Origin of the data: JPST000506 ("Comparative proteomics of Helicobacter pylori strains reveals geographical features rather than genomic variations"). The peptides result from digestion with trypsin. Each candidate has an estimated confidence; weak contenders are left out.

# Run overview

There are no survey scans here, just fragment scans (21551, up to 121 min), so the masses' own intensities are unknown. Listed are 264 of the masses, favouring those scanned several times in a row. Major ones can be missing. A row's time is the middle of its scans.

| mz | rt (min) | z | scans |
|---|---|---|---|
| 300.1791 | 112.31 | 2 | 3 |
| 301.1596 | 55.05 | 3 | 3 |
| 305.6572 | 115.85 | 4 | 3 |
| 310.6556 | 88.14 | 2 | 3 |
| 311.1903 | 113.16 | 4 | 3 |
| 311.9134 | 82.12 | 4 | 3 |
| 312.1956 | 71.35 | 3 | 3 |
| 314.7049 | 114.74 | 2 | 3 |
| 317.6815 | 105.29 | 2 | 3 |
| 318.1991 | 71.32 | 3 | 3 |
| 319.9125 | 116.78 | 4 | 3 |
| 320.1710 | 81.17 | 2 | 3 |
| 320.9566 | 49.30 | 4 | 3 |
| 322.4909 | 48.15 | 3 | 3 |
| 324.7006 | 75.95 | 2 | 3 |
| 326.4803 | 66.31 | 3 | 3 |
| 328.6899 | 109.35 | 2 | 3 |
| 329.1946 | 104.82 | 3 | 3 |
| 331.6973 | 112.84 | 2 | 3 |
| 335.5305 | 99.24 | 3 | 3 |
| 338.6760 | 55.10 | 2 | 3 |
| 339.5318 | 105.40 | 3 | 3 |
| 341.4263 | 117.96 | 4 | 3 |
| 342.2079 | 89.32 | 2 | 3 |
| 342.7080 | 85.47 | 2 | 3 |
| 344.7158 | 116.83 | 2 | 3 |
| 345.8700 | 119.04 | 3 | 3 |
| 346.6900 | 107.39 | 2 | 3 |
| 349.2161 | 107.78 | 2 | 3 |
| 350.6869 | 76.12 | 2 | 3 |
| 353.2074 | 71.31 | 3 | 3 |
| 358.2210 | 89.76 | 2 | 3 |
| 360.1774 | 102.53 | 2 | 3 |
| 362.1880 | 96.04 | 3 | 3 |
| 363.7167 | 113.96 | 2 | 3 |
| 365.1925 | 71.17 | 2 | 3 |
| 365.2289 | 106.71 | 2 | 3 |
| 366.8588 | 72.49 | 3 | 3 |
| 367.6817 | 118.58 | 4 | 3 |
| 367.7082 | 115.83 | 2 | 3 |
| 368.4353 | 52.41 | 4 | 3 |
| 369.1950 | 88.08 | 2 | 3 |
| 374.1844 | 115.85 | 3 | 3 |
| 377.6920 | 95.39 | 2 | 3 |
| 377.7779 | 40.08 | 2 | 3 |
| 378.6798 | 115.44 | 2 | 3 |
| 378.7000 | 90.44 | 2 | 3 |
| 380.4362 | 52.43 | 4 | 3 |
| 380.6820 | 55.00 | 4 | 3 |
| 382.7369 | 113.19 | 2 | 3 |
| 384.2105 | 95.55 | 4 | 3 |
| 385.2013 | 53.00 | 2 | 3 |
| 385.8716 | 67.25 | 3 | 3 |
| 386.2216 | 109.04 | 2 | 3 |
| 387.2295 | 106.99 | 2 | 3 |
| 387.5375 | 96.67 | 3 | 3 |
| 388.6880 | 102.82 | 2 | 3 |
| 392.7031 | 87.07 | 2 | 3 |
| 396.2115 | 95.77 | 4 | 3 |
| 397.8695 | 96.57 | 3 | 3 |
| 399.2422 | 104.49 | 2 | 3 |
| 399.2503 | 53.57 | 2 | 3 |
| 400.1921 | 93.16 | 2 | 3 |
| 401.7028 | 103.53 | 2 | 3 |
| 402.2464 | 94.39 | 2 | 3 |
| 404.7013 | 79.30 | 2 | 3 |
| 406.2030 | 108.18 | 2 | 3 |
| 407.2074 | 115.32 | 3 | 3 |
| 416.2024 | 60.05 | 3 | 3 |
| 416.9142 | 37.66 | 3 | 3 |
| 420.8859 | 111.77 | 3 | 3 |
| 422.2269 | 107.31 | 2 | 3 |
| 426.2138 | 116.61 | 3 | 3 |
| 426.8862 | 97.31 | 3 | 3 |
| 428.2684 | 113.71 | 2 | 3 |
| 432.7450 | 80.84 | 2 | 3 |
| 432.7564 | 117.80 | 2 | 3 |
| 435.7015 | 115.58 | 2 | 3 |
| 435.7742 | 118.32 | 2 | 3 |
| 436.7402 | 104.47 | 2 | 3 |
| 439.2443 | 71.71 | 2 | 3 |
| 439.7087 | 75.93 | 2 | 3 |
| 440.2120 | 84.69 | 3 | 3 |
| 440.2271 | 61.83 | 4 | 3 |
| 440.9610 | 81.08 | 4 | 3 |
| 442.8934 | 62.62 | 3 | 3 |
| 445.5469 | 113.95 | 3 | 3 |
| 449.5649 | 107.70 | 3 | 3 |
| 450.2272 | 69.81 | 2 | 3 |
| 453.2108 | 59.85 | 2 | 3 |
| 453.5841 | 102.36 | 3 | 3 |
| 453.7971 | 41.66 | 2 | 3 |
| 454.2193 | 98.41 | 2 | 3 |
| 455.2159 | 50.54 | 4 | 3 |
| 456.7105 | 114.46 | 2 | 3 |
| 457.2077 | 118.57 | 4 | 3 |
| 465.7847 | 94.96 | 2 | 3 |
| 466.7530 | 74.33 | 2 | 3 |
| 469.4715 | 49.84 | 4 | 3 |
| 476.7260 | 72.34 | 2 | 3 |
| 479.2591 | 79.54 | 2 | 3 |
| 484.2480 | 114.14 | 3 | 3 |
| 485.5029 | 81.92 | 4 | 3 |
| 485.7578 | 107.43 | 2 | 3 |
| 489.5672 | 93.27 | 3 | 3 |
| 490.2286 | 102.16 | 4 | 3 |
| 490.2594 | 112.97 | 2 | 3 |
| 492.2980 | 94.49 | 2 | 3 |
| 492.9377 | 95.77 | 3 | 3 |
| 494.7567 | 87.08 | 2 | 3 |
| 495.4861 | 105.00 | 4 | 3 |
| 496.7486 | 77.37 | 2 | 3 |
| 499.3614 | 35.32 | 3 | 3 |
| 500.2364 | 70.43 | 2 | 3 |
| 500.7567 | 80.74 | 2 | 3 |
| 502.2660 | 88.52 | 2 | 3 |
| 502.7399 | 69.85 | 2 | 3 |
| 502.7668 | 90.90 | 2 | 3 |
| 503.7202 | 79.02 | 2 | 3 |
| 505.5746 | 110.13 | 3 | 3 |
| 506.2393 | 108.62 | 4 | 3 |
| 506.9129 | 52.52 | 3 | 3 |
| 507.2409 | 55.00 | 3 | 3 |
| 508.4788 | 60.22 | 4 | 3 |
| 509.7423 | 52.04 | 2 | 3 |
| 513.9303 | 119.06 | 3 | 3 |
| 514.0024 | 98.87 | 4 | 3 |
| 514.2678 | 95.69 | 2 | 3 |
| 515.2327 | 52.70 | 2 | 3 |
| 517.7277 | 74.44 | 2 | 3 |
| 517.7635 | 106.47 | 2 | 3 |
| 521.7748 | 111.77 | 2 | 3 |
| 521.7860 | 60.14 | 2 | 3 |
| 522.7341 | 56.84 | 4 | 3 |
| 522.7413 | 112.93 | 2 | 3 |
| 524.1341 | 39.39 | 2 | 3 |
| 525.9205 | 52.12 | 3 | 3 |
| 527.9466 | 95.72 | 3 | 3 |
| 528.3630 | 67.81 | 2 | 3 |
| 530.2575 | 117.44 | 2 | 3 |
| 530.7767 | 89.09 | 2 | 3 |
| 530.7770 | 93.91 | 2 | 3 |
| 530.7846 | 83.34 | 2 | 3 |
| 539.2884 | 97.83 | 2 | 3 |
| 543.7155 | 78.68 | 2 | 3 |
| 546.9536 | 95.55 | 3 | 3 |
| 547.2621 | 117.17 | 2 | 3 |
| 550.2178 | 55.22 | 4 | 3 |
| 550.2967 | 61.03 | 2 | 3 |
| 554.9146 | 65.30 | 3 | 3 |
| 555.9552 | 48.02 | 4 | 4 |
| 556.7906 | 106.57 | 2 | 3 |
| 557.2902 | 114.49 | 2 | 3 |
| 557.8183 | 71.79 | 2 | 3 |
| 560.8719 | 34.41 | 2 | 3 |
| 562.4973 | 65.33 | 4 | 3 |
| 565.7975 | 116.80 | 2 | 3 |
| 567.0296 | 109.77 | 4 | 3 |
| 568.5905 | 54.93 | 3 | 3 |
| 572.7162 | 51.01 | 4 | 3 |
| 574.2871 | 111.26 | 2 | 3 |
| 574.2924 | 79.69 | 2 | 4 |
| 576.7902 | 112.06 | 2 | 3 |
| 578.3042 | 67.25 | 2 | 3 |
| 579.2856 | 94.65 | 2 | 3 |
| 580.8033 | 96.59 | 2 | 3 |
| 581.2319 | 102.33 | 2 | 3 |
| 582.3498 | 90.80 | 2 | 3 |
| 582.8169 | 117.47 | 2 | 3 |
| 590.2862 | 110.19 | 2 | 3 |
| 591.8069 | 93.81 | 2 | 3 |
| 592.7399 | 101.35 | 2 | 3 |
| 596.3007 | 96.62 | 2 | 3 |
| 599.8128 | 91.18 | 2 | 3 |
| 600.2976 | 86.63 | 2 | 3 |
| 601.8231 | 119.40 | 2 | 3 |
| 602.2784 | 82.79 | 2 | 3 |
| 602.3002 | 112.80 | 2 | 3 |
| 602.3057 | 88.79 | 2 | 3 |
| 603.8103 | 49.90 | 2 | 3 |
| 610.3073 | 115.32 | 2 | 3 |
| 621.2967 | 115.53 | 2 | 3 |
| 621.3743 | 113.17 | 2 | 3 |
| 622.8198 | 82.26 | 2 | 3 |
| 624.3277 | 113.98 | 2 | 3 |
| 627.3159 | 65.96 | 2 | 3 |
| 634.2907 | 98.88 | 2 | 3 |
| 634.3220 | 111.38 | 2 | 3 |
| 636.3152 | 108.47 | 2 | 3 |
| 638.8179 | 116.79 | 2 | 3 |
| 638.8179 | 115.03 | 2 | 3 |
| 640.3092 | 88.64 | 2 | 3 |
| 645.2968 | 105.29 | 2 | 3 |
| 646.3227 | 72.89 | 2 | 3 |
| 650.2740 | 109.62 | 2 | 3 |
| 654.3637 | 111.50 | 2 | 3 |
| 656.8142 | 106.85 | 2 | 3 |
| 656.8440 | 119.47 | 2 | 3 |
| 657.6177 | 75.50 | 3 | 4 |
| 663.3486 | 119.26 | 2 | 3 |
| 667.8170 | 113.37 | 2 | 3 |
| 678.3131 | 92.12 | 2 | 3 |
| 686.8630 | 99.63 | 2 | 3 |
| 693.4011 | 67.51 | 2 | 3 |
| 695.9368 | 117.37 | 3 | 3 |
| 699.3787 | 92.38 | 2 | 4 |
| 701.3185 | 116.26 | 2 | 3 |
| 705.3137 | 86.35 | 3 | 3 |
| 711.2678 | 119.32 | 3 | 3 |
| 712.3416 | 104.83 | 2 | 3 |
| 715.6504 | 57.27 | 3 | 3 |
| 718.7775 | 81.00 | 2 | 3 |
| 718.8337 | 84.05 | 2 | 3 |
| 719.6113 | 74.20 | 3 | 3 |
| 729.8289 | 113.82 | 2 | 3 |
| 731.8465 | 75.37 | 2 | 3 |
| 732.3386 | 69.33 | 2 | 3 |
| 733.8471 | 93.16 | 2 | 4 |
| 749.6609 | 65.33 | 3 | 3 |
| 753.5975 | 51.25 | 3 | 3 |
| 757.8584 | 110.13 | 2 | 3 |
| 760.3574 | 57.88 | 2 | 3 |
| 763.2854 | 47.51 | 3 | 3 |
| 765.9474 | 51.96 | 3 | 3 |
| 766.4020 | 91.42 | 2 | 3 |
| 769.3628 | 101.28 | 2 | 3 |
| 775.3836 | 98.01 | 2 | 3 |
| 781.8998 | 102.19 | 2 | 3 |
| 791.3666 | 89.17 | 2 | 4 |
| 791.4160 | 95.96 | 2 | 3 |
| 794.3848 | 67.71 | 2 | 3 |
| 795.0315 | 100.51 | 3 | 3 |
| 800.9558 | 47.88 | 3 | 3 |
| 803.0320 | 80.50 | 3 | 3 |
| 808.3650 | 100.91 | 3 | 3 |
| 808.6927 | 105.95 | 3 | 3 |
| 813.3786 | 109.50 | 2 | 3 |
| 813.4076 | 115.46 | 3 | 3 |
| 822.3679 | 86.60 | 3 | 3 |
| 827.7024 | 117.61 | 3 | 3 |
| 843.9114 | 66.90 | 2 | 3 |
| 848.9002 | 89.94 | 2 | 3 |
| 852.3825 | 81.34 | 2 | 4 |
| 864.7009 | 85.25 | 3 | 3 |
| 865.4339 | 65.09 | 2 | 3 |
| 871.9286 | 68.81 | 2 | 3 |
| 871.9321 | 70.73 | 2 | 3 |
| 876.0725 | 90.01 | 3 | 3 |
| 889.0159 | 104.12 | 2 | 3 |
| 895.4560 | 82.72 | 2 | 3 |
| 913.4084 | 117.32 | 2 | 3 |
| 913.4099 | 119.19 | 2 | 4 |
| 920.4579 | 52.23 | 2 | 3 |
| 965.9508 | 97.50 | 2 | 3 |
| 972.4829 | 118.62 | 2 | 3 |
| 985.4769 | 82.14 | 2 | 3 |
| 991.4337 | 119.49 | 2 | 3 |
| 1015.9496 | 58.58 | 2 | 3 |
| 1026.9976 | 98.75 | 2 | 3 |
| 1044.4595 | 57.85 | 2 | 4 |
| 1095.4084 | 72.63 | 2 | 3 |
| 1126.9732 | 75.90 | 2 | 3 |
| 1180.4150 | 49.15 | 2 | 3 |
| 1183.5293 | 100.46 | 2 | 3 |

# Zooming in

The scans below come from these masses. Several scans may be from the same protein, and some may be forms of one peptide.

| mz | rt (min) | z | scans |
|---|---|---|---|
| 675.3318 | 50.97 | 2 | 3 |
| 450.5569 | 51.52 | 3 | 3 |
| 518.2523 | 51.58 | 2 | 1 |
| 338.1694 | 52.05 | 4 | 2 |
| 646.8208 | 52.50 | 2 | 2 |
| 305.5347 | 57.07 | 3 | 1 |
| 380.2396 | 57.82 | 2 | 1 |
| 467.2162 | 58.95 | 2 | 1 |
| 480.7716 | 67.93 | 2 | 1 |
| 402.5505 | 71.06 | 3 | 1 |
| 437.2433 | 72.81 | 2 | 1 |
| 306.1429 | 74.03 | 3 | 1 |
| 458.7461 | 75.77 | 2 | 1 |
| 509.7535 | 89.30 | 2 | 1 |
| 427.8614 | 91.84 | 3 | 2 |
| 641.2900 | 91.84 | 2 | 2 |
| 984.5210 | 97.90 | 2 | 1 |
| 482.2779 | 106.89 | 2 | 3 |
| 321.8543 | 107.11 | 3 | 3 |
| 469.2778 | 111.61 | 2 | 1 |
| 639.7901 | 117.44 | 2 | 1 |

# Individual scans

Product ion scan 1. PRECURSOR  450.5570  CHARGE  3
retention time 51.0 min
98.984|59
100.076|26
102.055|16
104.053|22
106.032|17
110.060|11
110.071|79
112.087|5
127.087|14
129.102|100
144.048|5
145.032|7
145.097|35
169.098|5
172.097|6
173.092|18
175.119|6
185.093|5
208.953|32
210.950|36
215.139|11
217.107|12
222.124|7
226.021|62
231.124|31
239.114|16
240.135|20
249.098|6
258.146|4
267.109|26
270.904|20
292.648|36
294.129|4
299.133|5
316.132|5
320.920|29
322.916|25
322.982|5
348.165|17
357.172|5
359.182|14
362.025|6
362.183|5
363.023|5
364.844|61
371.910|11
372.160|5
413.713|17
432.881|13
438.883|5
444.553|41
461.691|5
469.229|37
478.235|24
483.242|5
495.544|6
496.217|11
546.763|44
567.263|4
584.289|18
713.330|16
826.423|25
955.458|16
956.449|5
Candidates, best first:
1. EKHELETH[+57.0215]NR: 0.75
Protein: Large ribosomal subunit protein uL6 (rplF, P56034), if the peptide is right
Fragment ions:
  102.055 a_1
  110.071 imm(H)
  112.087 imm(R-NH3)
  175.119 y_1
  240.135 b_2-H2O
  258.146 b_2
  292.648 y_4++
  348.165 y_5-H2O++
  357.172 y_5++
  364.844 y_8+++
  413.713 y_6++
  444.553 precursor-H2O+++
  469.229 y_7-H2O++
  478.235 y_7++
  483.242 y_3
  546.763 y_8++
  567.263 y_4-NH3
  584.289 y_4
  713.330 y_5
  826.423 y_6
  955.458 y_7

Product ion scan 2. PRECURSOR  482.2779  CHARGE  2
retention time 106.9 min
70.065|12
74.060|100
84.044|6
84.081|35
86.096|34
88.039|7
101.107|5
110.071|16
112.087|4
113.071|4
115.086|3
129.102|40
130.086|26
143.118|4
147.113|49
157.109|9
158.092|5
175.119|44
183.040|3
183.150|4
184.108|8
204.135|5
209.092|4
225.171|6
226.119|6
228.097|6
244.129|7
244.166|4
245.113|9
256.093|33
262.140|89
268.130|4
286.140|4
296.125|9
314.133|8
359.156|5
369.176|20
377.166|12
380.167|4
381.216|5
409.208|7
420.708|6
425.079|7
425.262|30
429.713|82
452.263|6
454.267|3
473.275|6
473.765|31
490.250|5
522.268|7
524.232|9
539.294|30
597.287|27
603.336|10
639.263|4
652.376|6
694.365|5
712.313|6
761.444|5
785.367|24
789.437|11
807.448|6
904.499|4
Candidates, best first:
1. RIGPDLHR: 0.98
Protein: Cytochrome-c oxidase, cbb3-type subunit II (ccoO, A0A496JFL0)
Fragment ions:
  70.065 imm(P)
  86.096 imm(L/I)
  88.039 imm(D)
  110.071 imm(H)
  112.087 imm(R-NH3)
  157.109 y_1-H2O
  158.092 y_1-NH3
  175.119 y_1
  425.262 y_3
  473.275 precursor-H2O++
  473.765 precursor-NH3++
  522.268 b_5-NH3
  539.294 b_5
  652.376 b_6
  694.365 y_6
  761.444 a_7
  789.437 b_7
  807.448 y_7

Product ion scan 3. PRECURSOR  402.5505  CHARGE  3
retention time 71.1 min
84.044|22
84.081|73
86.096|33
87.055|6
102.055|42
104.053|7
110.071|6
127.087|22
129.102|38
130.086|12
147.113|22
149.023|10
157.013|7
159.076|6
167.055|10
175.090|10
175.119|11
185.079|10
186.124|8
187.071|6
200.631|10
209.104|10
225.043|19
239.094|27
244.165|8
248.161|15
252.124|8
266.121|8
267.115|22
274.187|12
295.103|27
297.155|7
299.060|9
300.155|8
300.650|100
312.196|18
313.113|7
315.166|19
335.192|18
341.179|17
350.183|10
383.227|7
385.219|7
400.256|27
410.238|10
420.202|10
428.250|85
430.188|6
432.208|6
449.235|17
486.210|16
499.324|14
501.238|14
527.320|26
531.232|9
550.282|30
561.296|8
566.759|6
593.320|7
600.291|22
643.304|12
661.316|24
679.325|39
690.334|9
Candidates, best first:
1. KGEIVETNSTK: 0.99
Protein: Peptide ABC transporter ATP-binding protein (AA973_01235, A0A1A9H949)
Fragment ions:
  84.044 imm(E-H2O)
  84.081 imm(K-NH3)
  86.096 imm(L/I)
  87.055 imm(N)
  102.055 imm(E)
  129.102 y_1-H2O
  130.086 y_1-NH3
  147.113 y_1
  186.124 b_2
  248.161 y_2
  297.155 b_3-H2O
  300.155 int. GEI
  315.166 b_3
  335.192 y_3
  400.256 a_4
  410.238 b_4-H2O
  428.250 b_4
  432.208 y_4-NH3
  449.235 y_4
  499.324 a_5
  527.320 b_5
  550.282 y_5
  661.316 y_6-H2O
  679.325 y_6

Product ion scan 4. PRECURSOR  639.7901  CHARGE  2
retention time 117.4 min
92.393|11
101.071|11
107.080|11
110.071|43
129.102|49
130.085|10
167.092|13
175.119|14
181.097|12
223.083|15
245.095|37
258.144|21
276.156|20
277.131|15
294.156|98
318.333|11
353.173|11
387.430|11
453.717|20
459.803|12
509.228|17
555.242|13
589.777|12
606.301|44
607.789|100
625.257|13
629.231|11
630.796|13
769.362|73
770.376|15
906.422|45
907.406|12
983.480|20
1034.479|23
Candidates, best first:
1. PM[+15.9949]QHYSMGGVR: 0.98
Protein: Fumarate reductase flavoprotein subunit (frdA, O06913)
Fragment ions:
  101.071 imm(Q)
  110.071 imm(H)
  175.119 y_1
  181.097 b_2-CH4SO
  245.095 b_2
  453.717 y_8++
  509.228 y_9-NH3++
  606.301 y_6
  607.789 precursor-CH4SO++
  769.362 y_7
  906.422 y_8
  1034.479 y_9

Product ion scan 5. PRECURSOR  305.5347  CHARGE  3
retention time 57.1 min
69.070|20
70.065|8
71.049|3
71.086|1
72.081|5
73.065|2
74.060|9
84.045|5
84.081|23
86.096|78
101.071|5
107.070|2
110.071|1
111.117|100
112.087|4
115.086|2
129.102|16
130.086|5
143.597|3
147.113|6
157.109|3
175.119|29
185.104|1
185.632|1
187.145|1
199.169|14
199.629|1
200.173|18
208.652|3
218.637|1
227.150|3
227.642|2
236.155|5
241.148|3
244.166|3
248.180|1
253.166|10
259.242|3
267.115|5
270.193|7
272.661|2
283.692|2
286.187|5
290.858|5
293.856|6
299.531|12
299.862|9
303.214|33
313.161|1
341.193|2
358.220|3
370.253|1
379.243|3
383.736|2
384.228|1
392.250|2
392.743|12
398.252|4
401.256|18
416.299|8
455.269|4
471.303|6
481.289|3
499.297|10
Candidates, best first:
1. IRQTIKR: 0.98
Protein: Small ribosomal subunit protein bS20 (rpsT, P56027)
Fragment ions:
  74.060 imm(T)
  84.045 imm(Q-NH3)
  84.081 imm(K-NH3)
  86.096 imm(L/I)
  101.071 imm(Q)
  112.087 imm(R-NH3)
  143.597 y_2-NH3++
  157.109 y_1-H2O
  175.119 y_1
  199.629 b_3++
  208.652 y_3++
  241.148 b_4-H2O++
  253.166 b_2-NH3
  270.193 b_2
  286.187 y_2-NH3
  299.531 precursor-H2O+++
  299.862 precursor-NH3+++
  303.214 y_2
  370.253 a_3
  392.250 y_6-H2O++
  392.743 y_6-NH3++
  398.252 b_3
  401.256 y_6++
  416.299 y_3
  471.303 a_4
  481.289 b_4-H2O
  499.297 b_4

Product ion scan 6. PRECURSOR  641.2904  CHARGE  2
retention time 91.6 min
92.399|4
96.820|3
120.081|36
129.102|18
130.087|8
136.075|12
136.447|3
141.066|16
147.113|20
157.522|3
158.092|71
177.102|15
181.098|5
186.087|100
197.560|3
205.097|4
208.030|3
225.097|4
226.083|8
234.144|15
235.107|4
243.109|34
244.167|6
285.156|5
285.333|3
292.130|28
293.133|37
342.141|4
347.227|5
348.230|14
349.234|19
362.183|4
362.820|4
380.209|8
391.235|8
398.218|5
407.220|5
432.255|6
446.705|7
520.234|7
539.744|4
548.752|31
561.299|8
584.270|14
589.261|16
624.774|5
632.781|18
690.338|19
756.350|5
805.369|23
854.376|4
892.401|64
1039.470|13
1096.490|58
Candidates, best first:
1. NAGFSDEEREK: 0.99
Protein: a variant or close relative of Exodeoxyribonuclease III (xth, A0AB74KKX4)
Fragment ions:
  120.081 imm(F)
  129.102 y_1-H2O
  130.087 y_1-NH3
  147.113 y_1
  158.092 a_2
  177.102 int. GF-CO
  186.087 b_2
  205.097 int. GF
  225.097 b_3-H2O
  226.083 b_3-NH3
  235.107 int. FS
  243.109 b_3
  292.130 int. GFS
  432.255 y_3
  446.705 y_7++
  520.234 y_8++
  539.744 y_9-H2O++
  548.752 y_9++
  561.299 y_4
  584.270 y_10++
  632.781 precursor-NH3++
  690.338 y_5
  805.369 y_6
  892.401 y_7
  1039.470 y_8
  1096.490 y_9

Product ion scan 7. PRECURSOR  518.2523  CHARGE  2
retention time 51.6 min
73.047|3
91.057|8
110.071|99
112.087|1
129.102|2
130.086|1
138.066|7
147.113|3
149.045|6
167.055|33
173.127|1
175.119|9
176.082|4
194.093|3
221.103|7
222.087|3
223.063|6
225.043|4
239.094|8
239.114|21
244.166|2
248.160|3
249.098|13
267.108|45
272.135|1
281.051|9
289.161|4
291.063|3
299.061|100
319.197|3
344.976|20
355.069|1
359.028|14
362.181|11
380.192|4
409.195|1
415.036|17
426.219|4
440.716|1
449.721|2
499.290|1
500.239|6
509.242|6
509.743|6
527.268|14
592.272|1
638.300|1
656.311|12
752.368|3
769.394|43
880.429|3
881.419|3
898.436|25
Candidates, best first:
1. HELETHNR: 0.99
Protein: Large ribosomal subunit protein uL6 (rplF, P56034)
Fragment ions:
  110.071 imm(H)
  112.087 imm(R-NH3)
  175.119 y_1
  239.114 a_2
  249.098 b_2-H2O
  267.108 b_2
  272.135 y_2-NH3
  289.161 y_2
  362.181 b_3-H2O
  380.192 b_3
  409.195 y_3-NH3
  426.219 y_3
  440.716 y_7-H2O++
  449.721 y_7++
  509.743 precursor-NH3++
  527.268 y_4
  592.272 b_5-H2O
  638.300 y_5-H2O
  656.311 y_5
  752.368 y_6-NH3
  769.394 y_6
  880.429 y_7-H2O
  898.436 y_7

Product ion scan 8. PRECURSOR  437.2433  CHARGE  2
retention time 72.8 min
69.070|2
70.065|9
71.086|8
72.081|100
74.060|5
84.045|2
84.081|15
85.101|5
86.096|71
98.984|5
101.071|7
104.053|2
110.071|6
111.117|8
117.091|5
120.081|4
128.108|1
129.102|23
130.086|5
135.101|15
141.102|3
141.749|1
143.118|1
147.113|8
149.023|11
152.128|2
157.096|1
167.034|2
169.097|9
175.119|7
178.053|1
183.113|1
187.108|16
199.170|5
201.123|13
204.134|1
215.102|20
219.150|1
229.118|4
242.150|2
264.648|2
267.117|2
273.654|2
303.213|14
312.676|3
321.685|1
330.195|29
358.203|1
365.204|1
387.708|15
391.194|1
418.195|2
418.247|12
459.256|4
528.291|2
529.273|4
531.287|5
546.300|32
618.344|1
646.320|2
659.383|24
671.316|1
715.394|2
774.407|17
Candidates, best first:
1. VDIQDRK: 0.99
Protein: Fumarate reductase flavoprotein subunit (frdA, O06913)
Fragment ions:
  72.081 imm(V)
  84.045 imm(Q-NH3)
  84.081 imm(K-NH3)
  86.096 imm(L/I)
  101.071 imm(Q)
  129.102 y_1-H2O
  130.086 y_1-NH3
  147.113 y_1
  187.108 a_2
  201.123 int. DI-CO
  215.102 b_2
  229.118 int. DI
  242.150 int. IQ
  264.648 y_4-H2O++
  273.654 y_4++
  303.213 y_2
  321.685 y_5-NH3++
  330.195 y_5++
  387.708 y_6++
  528.291 y_4-H2O
  529.273 y_4-NH3
  546.300 y_4
  659.383 y_5
  774.407 y_6

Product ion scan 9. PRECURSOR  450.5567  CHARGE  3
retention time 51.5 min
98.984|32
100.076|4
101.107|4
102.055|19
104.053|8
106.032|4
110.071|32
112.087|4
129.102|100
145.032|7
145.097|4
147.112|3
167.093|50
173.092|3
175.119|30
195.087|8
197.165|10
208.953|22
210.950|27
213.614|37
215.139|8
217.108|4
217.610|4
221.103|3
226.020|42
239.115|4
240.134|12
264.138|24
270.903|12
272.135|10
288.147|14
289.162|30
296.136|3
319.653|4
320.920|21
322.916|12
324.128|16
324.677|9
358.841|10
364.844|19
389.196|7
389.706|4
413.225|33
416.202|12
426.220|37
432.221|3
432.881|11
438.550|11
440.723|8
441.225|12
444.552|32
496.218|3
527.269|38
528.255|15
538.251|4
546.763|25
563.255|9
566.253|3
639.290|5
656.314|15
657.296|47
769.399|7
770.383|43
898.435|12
Against scan 7, the neutral mass is about 314.16 Da heavier. Shared peaks include that scan's y_1, y_2, y_3, y_4, y_5, y_6 and y_7.
Candidates, best first:
1. EKH[+57.0215]ELETHNR: 0.90
Protein: Large ribosomal subunit protein uL6 (rplF, P56034)
Fragment ions:
  101.107 imm(K)
  102.055 a_1
  110.071 imm(H)
  112.087 imm(R-NH3)
  175.119 y_1
  213.614 y_3++
  217.610 b_3-H2O++
  240.134 b_2-H2O
  264.138 y_4++
  272.135 y_2-NH3
  289.162 y_2
  319.653 y_5-H2O++
  364.844 y_8+++
  426.220 y_3
  444.552 precursor-H2O+++
  527.269 y_4
  538.251 y_8-NH3++
  546.763 y_8++
  563.255 b_4-H2O
  566.253 int. H[+57.0215]ELE
  639.290 y_5-NH3
  656.314 y_5
  769.399 y_6
  898.435 y_7

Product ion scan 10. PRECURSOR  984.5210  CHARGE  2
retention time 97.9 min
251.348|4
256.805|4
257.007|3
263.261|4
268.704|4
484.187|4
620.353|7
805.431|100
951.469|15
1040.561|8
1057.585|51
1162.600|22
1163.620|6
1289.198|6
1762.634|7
Candidates, best first: not identified

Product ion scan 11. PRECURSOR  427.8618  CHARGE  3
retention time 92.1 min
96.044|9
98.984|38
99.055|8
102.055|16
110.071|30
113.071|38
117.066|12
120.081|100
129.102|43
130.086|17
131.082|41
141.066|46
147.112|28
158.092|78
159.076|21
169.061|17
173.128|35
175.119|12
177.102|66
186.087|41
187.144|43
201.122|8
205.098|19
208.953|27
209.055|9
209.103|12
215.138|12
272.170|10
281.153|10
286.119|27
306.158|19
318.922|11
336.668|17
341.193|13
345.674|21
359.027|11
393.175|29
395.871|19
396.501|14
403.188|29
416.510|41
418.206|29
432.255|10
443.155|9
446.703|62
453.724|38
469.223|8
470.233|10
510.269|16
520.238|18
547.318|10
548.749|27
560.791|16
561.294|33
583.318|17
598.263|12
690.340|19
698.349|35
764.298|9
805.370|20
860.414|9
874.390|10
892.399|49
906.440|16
Same neutral mass as scan 6, in a different charge state. Shared peaks include scan 6's y_3, y_4, y_5, y_6, y_7, y_7++, y_8++ and y_9++.
Candidates, best first:
1. NAGFSDEEREK: 0.99
Protein: a variant or close relative of Exodeoxyribonuclease III (xth, A0AB74KKX4)
Fragment ions:
  102.055 imm(E)
  120.081 imm(F)
  129.102 y_1-H2O
  130.086 y_1-NH3
  147.112 y_1
  158.092 a_2
  169.061 b_2-NH3
  186.087 b_2
  281.153 y_4++
  336.668 y_5-H2O++
  345.674 y_5++
  403.188 y_6++
  432.255 y_3
  446.703 y_7++
  520.238 y_8++
  548.749 y_9++
  561.294 y_4
  690.340 y_5
  805.370 y_6
  874.390 y_7-H2O
  892.399 y_7

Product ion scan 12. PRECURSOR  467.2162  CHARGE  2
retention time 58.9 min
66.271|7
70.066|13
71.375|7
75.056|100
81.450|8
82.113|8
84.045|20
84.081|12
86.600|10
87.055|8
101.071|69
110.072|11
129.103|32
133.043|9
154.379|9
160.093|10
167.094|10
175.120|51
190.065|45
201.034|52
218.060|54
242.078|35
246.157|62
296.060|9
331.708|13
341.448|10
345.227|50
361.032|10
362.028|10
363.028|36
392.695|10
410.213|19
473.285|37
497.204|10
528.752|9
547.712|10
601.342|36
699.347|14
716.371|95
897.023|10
Candidates, best first:
1. GC[+57.0215]DQQVAR: 0.99
Protein: Fumarate reductase flavoprotein subunit (frdA, O06913)
Fragment ions:
  84.045 imm(Q-NH3)
  101.071 imm(Q)
  133.043 imm(C(cam))
  175.120 y_1
  190.065 a_2
  218.060 b_2
  246.157 y_2
  345.227 y_3
  473.285 y_4
  601.342 y_5
  699.347 y_6-NH3
  716.371 y_6

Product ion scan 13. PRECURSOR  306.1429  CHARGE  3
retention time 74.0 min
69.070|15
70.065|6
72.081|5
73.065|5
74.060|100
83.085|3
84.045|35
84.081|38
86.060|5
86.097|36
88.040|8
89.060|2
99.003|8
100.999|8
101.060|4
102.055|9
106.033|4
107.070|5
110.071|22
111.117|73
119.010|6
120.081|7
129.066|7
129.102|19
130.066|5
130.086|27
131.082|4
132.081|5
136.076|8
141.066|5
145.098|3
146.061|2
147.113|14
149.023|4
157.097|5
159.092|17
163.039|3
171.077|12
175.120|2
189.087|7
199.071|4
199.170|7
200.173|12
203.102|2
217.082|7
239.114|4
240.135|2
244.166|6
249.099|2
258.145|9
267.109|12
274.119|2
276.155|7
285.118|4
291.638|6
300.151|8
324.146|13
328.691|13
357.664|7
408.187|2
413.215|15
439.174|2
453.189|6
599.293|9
Candidates, best first:
1. TTDWHEK: 0.99
Protein: Cytochrome-c oxidase, cbb3-type subunit II (ccoO, A0A496JFL0)
Fragment ions:
  74.060 y_1++
  84.045 imm(E-H2O)
  84.081 imm(K-NH3)
  88.040 imm(D)
  102.055 imm(E)
  110.071 imm(H)
  129.102 y_1-H2O
  130.066 y_2-NH3++
  130.086 y_1-NH3
  147.113 y_1
  159.092 imm(W)
  203.102 b_2
  258.145 y_2-H2O
  276.155 y_2
  291.638 y_4-NH3++
  300.151 y_4++
  357.664 y_5++
  408.187 y_6++
  413.215 y_3
  439.174 int. DWH
  453.189 int. WHE
  599.293 y_4

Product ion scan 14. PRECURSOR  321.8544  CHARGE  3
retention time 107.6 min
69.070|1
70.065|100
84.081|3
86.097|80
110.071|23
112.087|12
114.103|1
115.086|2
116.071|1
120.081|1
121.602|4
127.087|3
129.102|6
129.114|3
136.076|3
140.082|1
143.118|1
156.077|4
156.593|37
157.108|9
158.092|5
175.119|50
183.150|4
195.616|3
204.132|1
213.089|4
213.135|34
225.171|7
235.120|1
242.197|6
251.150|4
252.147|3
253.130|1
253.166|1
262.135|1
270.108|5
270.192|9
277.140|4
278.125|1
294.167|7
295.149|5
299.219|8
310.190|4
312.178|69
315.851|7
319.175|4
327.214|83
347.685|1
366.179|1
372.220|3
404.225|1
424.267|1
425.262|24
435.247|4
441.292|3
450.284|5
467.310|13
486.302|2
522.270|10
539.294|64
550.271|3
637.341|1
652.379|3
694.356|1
Same neutral mass as scan 2, at another charge. The peaks in common include scan 2's b_5, b_6, y_1 and y_3.
Candidates, best first:
1. RIGPDLHR: 0.99
Protein: Cytochrome-c oxidase, cbb3-type subunit II (ccoO, A0A496JFL0)
Fragment ions:
  70.065 imm(P)
  86.097 imm(L/I)
  110.071 imm(H)
  112.087 imm(R-NH3)
  127.087 b_2-NH3++
  129.114 a_1
  156.593 y_2++
  157.108 y_1-H2O
  158.092 y_1-NH3
  175.119 y_1
  213.089 int. PD
  213.135 y_3++
  242.197 a_2
  251.150 int. LH
  253.166 b_2-NH3
  262.135 y_4-NH3++
  270.108 int. GPD
  270.192 b_2
  294.167 y_2-H2O
  295.149 y_2-NH3
  299.219 a_3
  310.190 b_3-NH3
  312.178 y_2
  315.851 precursor-H2O+++
  319.175 y_5++
  327.214 b_3
  347.685 y_6++
  366.179 int. DLH
  404.225 y_7++
  424.267 b_4
  425.262 y_3
  522.270 b_5-NH3
  539.294 b_5
  637.341 y_5
  652.379 b_6

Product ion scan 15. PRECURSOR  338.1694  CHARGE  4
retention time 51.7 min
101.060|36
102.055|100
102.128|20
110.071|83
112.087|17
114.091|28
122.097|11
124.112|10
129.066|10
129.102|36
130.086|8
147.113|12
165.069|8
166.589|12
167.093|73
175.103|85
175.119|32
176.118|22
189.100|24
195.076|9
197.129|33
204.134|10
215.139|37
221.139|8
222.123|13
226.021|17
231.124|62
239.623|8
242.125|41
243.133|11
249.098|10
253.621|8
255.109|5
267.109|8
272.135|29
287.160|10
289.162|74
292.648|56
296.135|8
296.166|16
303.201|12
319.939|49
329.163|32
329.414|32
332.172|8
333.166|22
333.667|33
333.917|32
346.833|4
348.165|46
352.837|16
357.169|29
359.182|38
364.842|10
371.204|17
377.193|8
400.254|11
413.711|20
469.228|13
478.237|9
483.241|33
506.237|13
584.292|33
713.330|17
The same neutral mass as scan 9, in a different charge state and at about the same time. A modification may sit on another residue here, which would move the fragments between the two sites. Shared peaks include scan 9's y_1, y_2 and y_8+++.
Candidates, best first:
1. EKHELETH[+57.0215]NR: 0.90
Protein: Large ribosomal subunit protein uL6 (rplF, P56034)
Fragment ions:
  102.055 a_1
  110.071 imm(H)
  112.087 imm(R-NH3)
  175.119 y_1
  189.100 b_3-H2O++
  215.139 int. EL-CO
  242.125 y_3++
  243.133 int. EL
  249.098 int. HE-H2O
  253.621 b_4-H2O++
  267.109 int. HE
  272.135 y_2-NH3
  289.162 y_2
  292.648 y_4++
  296.135 int. TH[+57.0215]
  333.667 precursor-H2O++++
  333.917 precursor-H2O++++ M+1
  348.165 y_5-H2O++
  357.169 y_5++
  364.842 y_8+++
  377.193 b_3-H2O
  413.711 y_6++
  469.228 y_7-H2O++
  478.237 y_7++
  483.241 y_3
  506.237 b_4-H2O
  584.292 y_4
  713.330 y_5

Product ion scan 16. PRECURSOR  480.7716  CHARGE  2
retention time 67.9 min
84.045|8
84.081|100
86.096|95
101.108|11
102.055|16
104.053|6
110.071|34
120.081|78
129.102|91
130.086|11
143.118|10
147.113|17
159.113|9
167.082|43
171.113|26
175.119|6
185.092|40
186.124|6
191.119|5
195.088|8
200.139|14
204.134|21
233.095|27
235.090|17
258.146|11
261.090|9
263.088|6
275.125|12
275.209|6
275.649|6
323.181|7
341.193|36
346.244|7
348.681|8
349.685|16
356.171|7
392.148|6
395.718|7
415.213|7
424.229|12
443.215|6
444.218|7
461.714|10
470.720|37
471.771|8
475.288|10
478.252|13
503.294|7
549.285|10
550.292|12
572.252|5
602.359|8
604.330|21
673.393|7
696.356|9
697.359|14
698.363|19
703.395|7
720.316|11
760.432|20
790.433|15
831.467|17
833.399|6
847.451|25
Candidates, best first:
1. LGSVEEAKK: 0.99
Protein: Cytochrome-c oxidase, cbb3-type subunit II (ccoO, A0A496JFL0)
Fragment ions:
  84.045 imm(E-H2O)
  84.081 imm(K-NH3)
  86.096 imm(L/I)
  101.108 imm(K)
  102.055 imm(E)
  129.102 y_1-H2O
  130.086 y_1-NH3
  143.118 a_2
  147.113 y_1
  171.113 b_2
  258.146 b_3
  275.209 y_2
  346.244 y_3
  395.718 y_7++
  424.229 y_8++
  471.771 precursor-H2O++
  475.288 y_4
  604.330 y_5
  703.395 y_6
  790.433 y_7
  847.451 y_8

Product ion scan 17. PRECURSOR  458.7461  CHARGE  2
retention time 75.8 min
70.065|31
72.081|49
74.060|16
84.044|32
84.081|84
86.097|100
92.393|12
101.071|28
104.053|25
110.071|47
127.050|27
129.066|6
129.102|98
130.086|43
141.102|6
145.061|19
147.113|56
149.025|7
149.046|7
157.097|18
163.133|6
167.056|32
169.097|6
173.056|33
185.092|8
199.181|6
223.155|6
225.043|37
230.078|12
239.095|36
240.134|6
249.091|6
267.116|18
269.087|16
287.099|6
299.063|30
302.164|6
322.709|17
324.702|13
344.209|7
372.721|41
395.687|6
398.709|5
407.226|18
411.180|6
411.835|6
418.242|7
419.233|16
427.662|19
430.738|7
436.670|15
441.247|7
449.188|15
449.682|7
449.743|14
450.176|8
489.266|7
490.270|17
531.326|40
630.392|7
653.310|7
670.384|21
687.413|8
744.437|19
Candidates, best first:
1. GDGGVLRDK: 0.99
Protein: Fumarate reductase flavoprotein subunit (frdA, O06913)
Fragment ions:
  72.081 imm(V)
  84.081 imm(K-NH3)
  86.097 imm(L/I)
  129.102 y_1-H2O
  130.086 y_1-NH3
  145.061 a_2
  147.113 y_1
  173.056 b_2
  230.078 b_3
  269.087 b_4-H2O
  287.099 b_4
  344.209 y_6++
  372.721 y_7++
  418.242 y_3
  449.743 precursor-H2O++
  531.326 y_4
  630.392 y_5
  670.384 y_6-NH3
  687.413 y_6
  744.437 y_7

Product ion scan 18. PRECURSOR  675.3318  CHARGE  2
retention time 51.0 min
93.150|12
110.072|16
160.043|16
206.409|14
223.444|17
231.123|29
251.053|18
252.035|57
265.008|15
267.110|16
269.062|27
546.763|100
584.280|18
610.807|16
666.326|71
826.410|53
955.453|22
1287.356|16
Candidates, best first:
1. EKHELETH[+57.0215]NR: 0.70
Protein: Large ribosomal subunit protein uL6 (rplF, P56034), if the peptide is right
Fragment ions:
  110.072 imm(H)
  546.763 y_8++
  584.280 y_4
  610.807 y_9++
  666.326 precursor-H2O++
  826.410 y_6
  955.453 y_7

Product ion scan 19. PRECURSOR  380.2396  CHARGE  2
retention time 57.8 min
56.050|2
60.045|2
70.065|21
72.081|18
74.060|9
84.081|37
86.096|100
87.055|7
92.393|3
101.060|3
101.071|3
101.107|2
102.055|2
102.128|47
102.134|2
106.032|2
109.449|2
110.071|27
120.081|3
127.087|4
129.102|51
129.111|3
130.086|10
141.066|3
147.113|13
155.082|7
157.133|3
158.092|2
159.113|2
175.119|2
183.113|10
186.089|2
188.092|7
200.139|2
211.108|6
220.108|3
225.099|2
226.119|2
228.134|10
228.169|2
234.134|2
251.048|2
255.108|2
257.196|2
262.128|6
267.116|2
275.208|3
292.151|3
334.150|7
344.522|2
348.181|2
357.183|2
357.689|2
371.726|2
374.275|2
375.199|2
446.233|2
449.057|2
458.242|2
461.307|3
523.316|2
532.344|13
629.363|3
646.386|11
Candidates, best first:
1. LNASVKK: 0.98
Protein: Small ribosomal subunit protein bS20 (rpsT, P56027)
Fragment ions:
  60.045 imm(S)
  72.081 imm(V)
  84.081 imm(K-NH3)
  86.096 imm(L/I)
  87.055 imm(N)
  101.107 imm(K)
  129.102 y_1-H2O
  130.086 y_1-NH3
  147.113 y_1
  200.139 a_2
  211.108 b_2-NH3
  228.134 b_2
  257.196 y_2-H2O
  275.208 y_2
  371.726 precursor-NH3++
  374.275 y_3
  461.307 y_4
  532.344 y_5
  629.363 y_6-NH3
  646.386 y_6

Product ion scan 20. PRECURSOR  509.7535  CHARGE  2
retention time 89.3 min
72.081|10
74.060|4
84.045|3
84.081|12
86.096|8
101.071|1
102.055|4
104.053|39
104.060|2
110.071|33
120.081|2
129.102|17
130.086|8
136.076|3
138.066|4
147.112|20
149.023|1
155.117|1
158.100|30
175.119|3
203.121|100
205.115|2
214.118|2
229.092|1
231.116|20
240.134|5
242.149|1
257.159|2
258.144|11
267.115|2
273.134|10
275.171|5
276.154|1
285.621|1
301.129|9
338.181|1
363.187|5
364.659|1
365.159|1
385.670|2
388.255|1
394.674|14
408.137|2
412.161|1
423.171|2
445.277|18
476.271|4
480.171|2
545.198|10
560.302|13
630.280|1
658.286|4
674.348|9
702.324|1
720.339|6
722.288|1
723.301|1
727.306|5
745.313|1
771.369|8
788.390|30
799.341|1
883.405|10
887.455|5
Candidates, best first:
1. MVNDNGLQK: 0.95
Protein: Outer membrane protein (RGC63_00775, A0AAW9KQN2)
Fragment ions:
  72.081 imm(V)
  84.045 imm(Q-NH3)
  84.081 imm(K-NH3)
  86.096 imm(L/I)
  101.071 imm(Q)
  104.053 imm(M)
  129.102 y_1-H2O
  130.086 y_1-NH3
  147.112 y_1
  203.121 a_2
  214.118 int. VN
  231.116 b_2
  242.149 int. LQ
  257.159 y_2-H2O
  258.144 y_2-NH3
  275.171 y_2
  388.255 y_3
  445.277 y_4
  674.348 y_6
  727.306 b_7-NH3
  771.369 y_7-NH3
  788.390 y_7
  887.455 y_8

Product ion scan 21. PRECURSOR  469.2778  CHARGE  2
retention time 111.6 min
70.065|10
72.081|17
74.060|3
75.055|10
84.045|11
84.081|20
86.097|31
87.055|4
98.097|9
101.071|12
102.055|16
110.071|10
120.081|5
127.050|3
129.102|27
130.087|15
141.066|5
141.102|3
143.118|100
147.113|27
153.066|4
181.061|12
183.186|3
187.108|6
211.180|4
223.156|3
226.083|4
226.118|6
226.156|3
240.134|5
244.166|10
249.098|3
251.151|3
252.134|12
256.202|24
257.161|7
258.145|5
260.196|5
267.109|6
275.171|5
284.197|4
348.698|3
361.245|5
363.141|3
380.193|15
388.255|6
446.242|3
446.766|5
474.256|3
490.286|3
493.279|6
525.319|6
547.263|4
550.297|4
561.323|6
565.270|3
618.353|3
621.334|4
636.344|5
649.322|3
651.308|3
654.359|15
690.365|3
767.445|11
Candidates, best first:
1. [+57.0215]-ILEHIQK: 0.80
2. [+57.0215]-LLEHIQK: 0.05
Protein: Fumarate reductase flavoprotein subunit (frdA, O06913)
Fragment ions (top candidate):
  84.045 imm(E-H2O)
  84.081 imm(K-NH3)
  86.097 imm(L/I)
  101.071 imm(Q)
  102.055 imm(E)
  110.071 imm(H)
  129.102 y_1-H2O
  130.087 y_1-NH3
  143.118 a_1
  147.113 y_1
  223.156 int. HI-CO
  249.098 int. EH-H2O
  251.151 int. HI
  256.202 a_2
  257.161 y_2-H2O
  258.145 y_2-NH3
  267.109 int. EH
  275.171 y_2
  284.197 b_2
  380.193 int. LEH
  388.255 y_3
  493.279 int. LEHI
  525.319 y_4
  550.297 b_4
  636.344 y_5-H2O
  654.359 y_5
  767.445 y_6

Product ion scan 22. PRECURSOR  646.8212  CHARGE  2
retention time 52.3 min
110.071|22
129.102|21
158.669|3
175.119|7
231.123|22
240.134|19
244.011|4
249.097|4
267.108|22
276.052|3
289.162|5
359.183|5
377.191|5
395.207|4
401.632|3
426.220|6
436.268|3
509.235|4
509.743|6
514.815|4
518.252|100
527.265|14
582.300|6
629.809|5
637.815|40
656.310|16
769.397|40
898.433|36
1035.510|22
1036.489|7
Compared with scan 9, this peptide measures about 57.02 Da lighter. The peaks in common include scan 9's y_1, y_2, y_3, y_4, y_5, y_6 and y_7. Shifted by that mass, divided by the ion's charge: that scan's y_8++ to 518.252.
Candidates, best first:
1. EKHELETHNR: 0.99
Protein: Large ribosomal subunit protein uL6 (rplF, P56034)
Fragment ions:
  110.071 imm(H)
  175.119 y_1
  240.134 b_2-H2O
  249.097 int. HE-H2O
  267.108 int. HE
  289.162 y_2
  377.191 b_3-H2O
  395.207 b_3
  426.220 y_3
  509.235 int. HELE
  509.743 y_8-NH3++
  518.252 y_8++
  527.265 y_4
  582.300 y_9++
  637.815 precursor-H2O++
  656.310 y_5
  769.397 y_6
  898.433 y_7

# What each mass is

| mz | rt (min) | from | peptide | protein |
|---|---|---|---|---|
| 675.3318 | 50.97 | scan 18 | EKHELETH[+57.0215]NR (uncertain) | rplF, if the peptide is right |
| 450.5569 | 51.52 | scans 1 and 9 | EKH[+57.0215]ELETHNR | rplF |
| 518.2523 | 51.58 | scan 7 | HELETHNR | rplF |
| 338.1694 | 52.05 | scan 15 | EKHELETH[+57.0215]NR | rplF |
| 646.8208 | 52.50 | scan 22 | EKHELETHNR | rplF |
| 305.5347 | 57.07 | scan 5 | IRQTIKR | rpsT |
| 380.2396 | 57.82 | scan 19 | LNASVKK | rpsT |
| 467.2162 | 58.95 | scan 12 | GC[+57.0215]DQQVAR | frdA |
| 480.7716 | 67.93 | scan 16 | LGSVEEAKK | ccoO |
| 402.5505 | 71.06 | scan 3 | KGEIVETNSTK | Peptide ABC transporter ATP-binding protein (A0A1A9H949) |
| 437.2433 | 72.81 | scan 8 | VDIQDRK | frdA |
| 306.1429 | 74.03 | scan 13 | TTDWHEK | ccoO |
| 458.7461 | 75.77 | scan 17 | GDGGVLRDK | frdA |
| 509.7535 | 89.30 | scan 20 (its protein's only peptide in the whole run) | MVNDNGLQK | Outer membrane protein (A0AAW9KQN2) (rests on one peptide) |
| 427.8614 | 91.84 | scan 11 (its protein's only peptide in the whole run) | NAGFSDEEREK | a variant or close relative of xth (rests on one peptide) |
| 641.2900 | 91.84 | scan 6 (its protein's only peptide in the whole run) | NAGFSDEEREK | a variant or close relative of xth (rests on one peptide) |
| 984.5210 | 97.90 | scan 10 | unassigned | - |
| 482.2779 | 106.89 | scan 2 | RIGPDLHR | ccoO |
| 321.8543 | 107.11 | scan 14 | RIGPDLHR | ccoO |
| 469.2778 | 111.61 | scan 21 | [+57.0215]-ILEHIQK (I or L uncertain) | frdA |
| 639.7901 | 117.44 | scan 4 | PM[+15.9949]QHYSMGGVR | frdA |

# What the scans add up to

- Scans 2, 13, 14 and 16: 3 peptides of Cytochrome-c oxidase, cbb3-type subunit II (ccoO, A0A496JFL0). These scans cover residues 100-107, 113-119 and 172-180 of its 232 residues.
- Scans 4, 8, 12, 17 and 21: 5 peptides of Fumarate reductase flavoprotein subunit (frdA, O06913). These scans cover residues 80-87, 173-179, 274-282, 308-314 and 393-403 of its 714 residues.
- Scans 5 and 19: 2 peptides of Small ribosomal subunit protein bS20 (rpsT, P56027). These scans cover residues 11-17 and 79-85 of its 89 residues.
- Scans 7, 9, 15 and 22: 2 peptides of Large ribosomal subunit protein uL6 (rplF, P56034). These scans cover residues 31-40 of its 178 residues. Scans 1 and 18 may belong here too.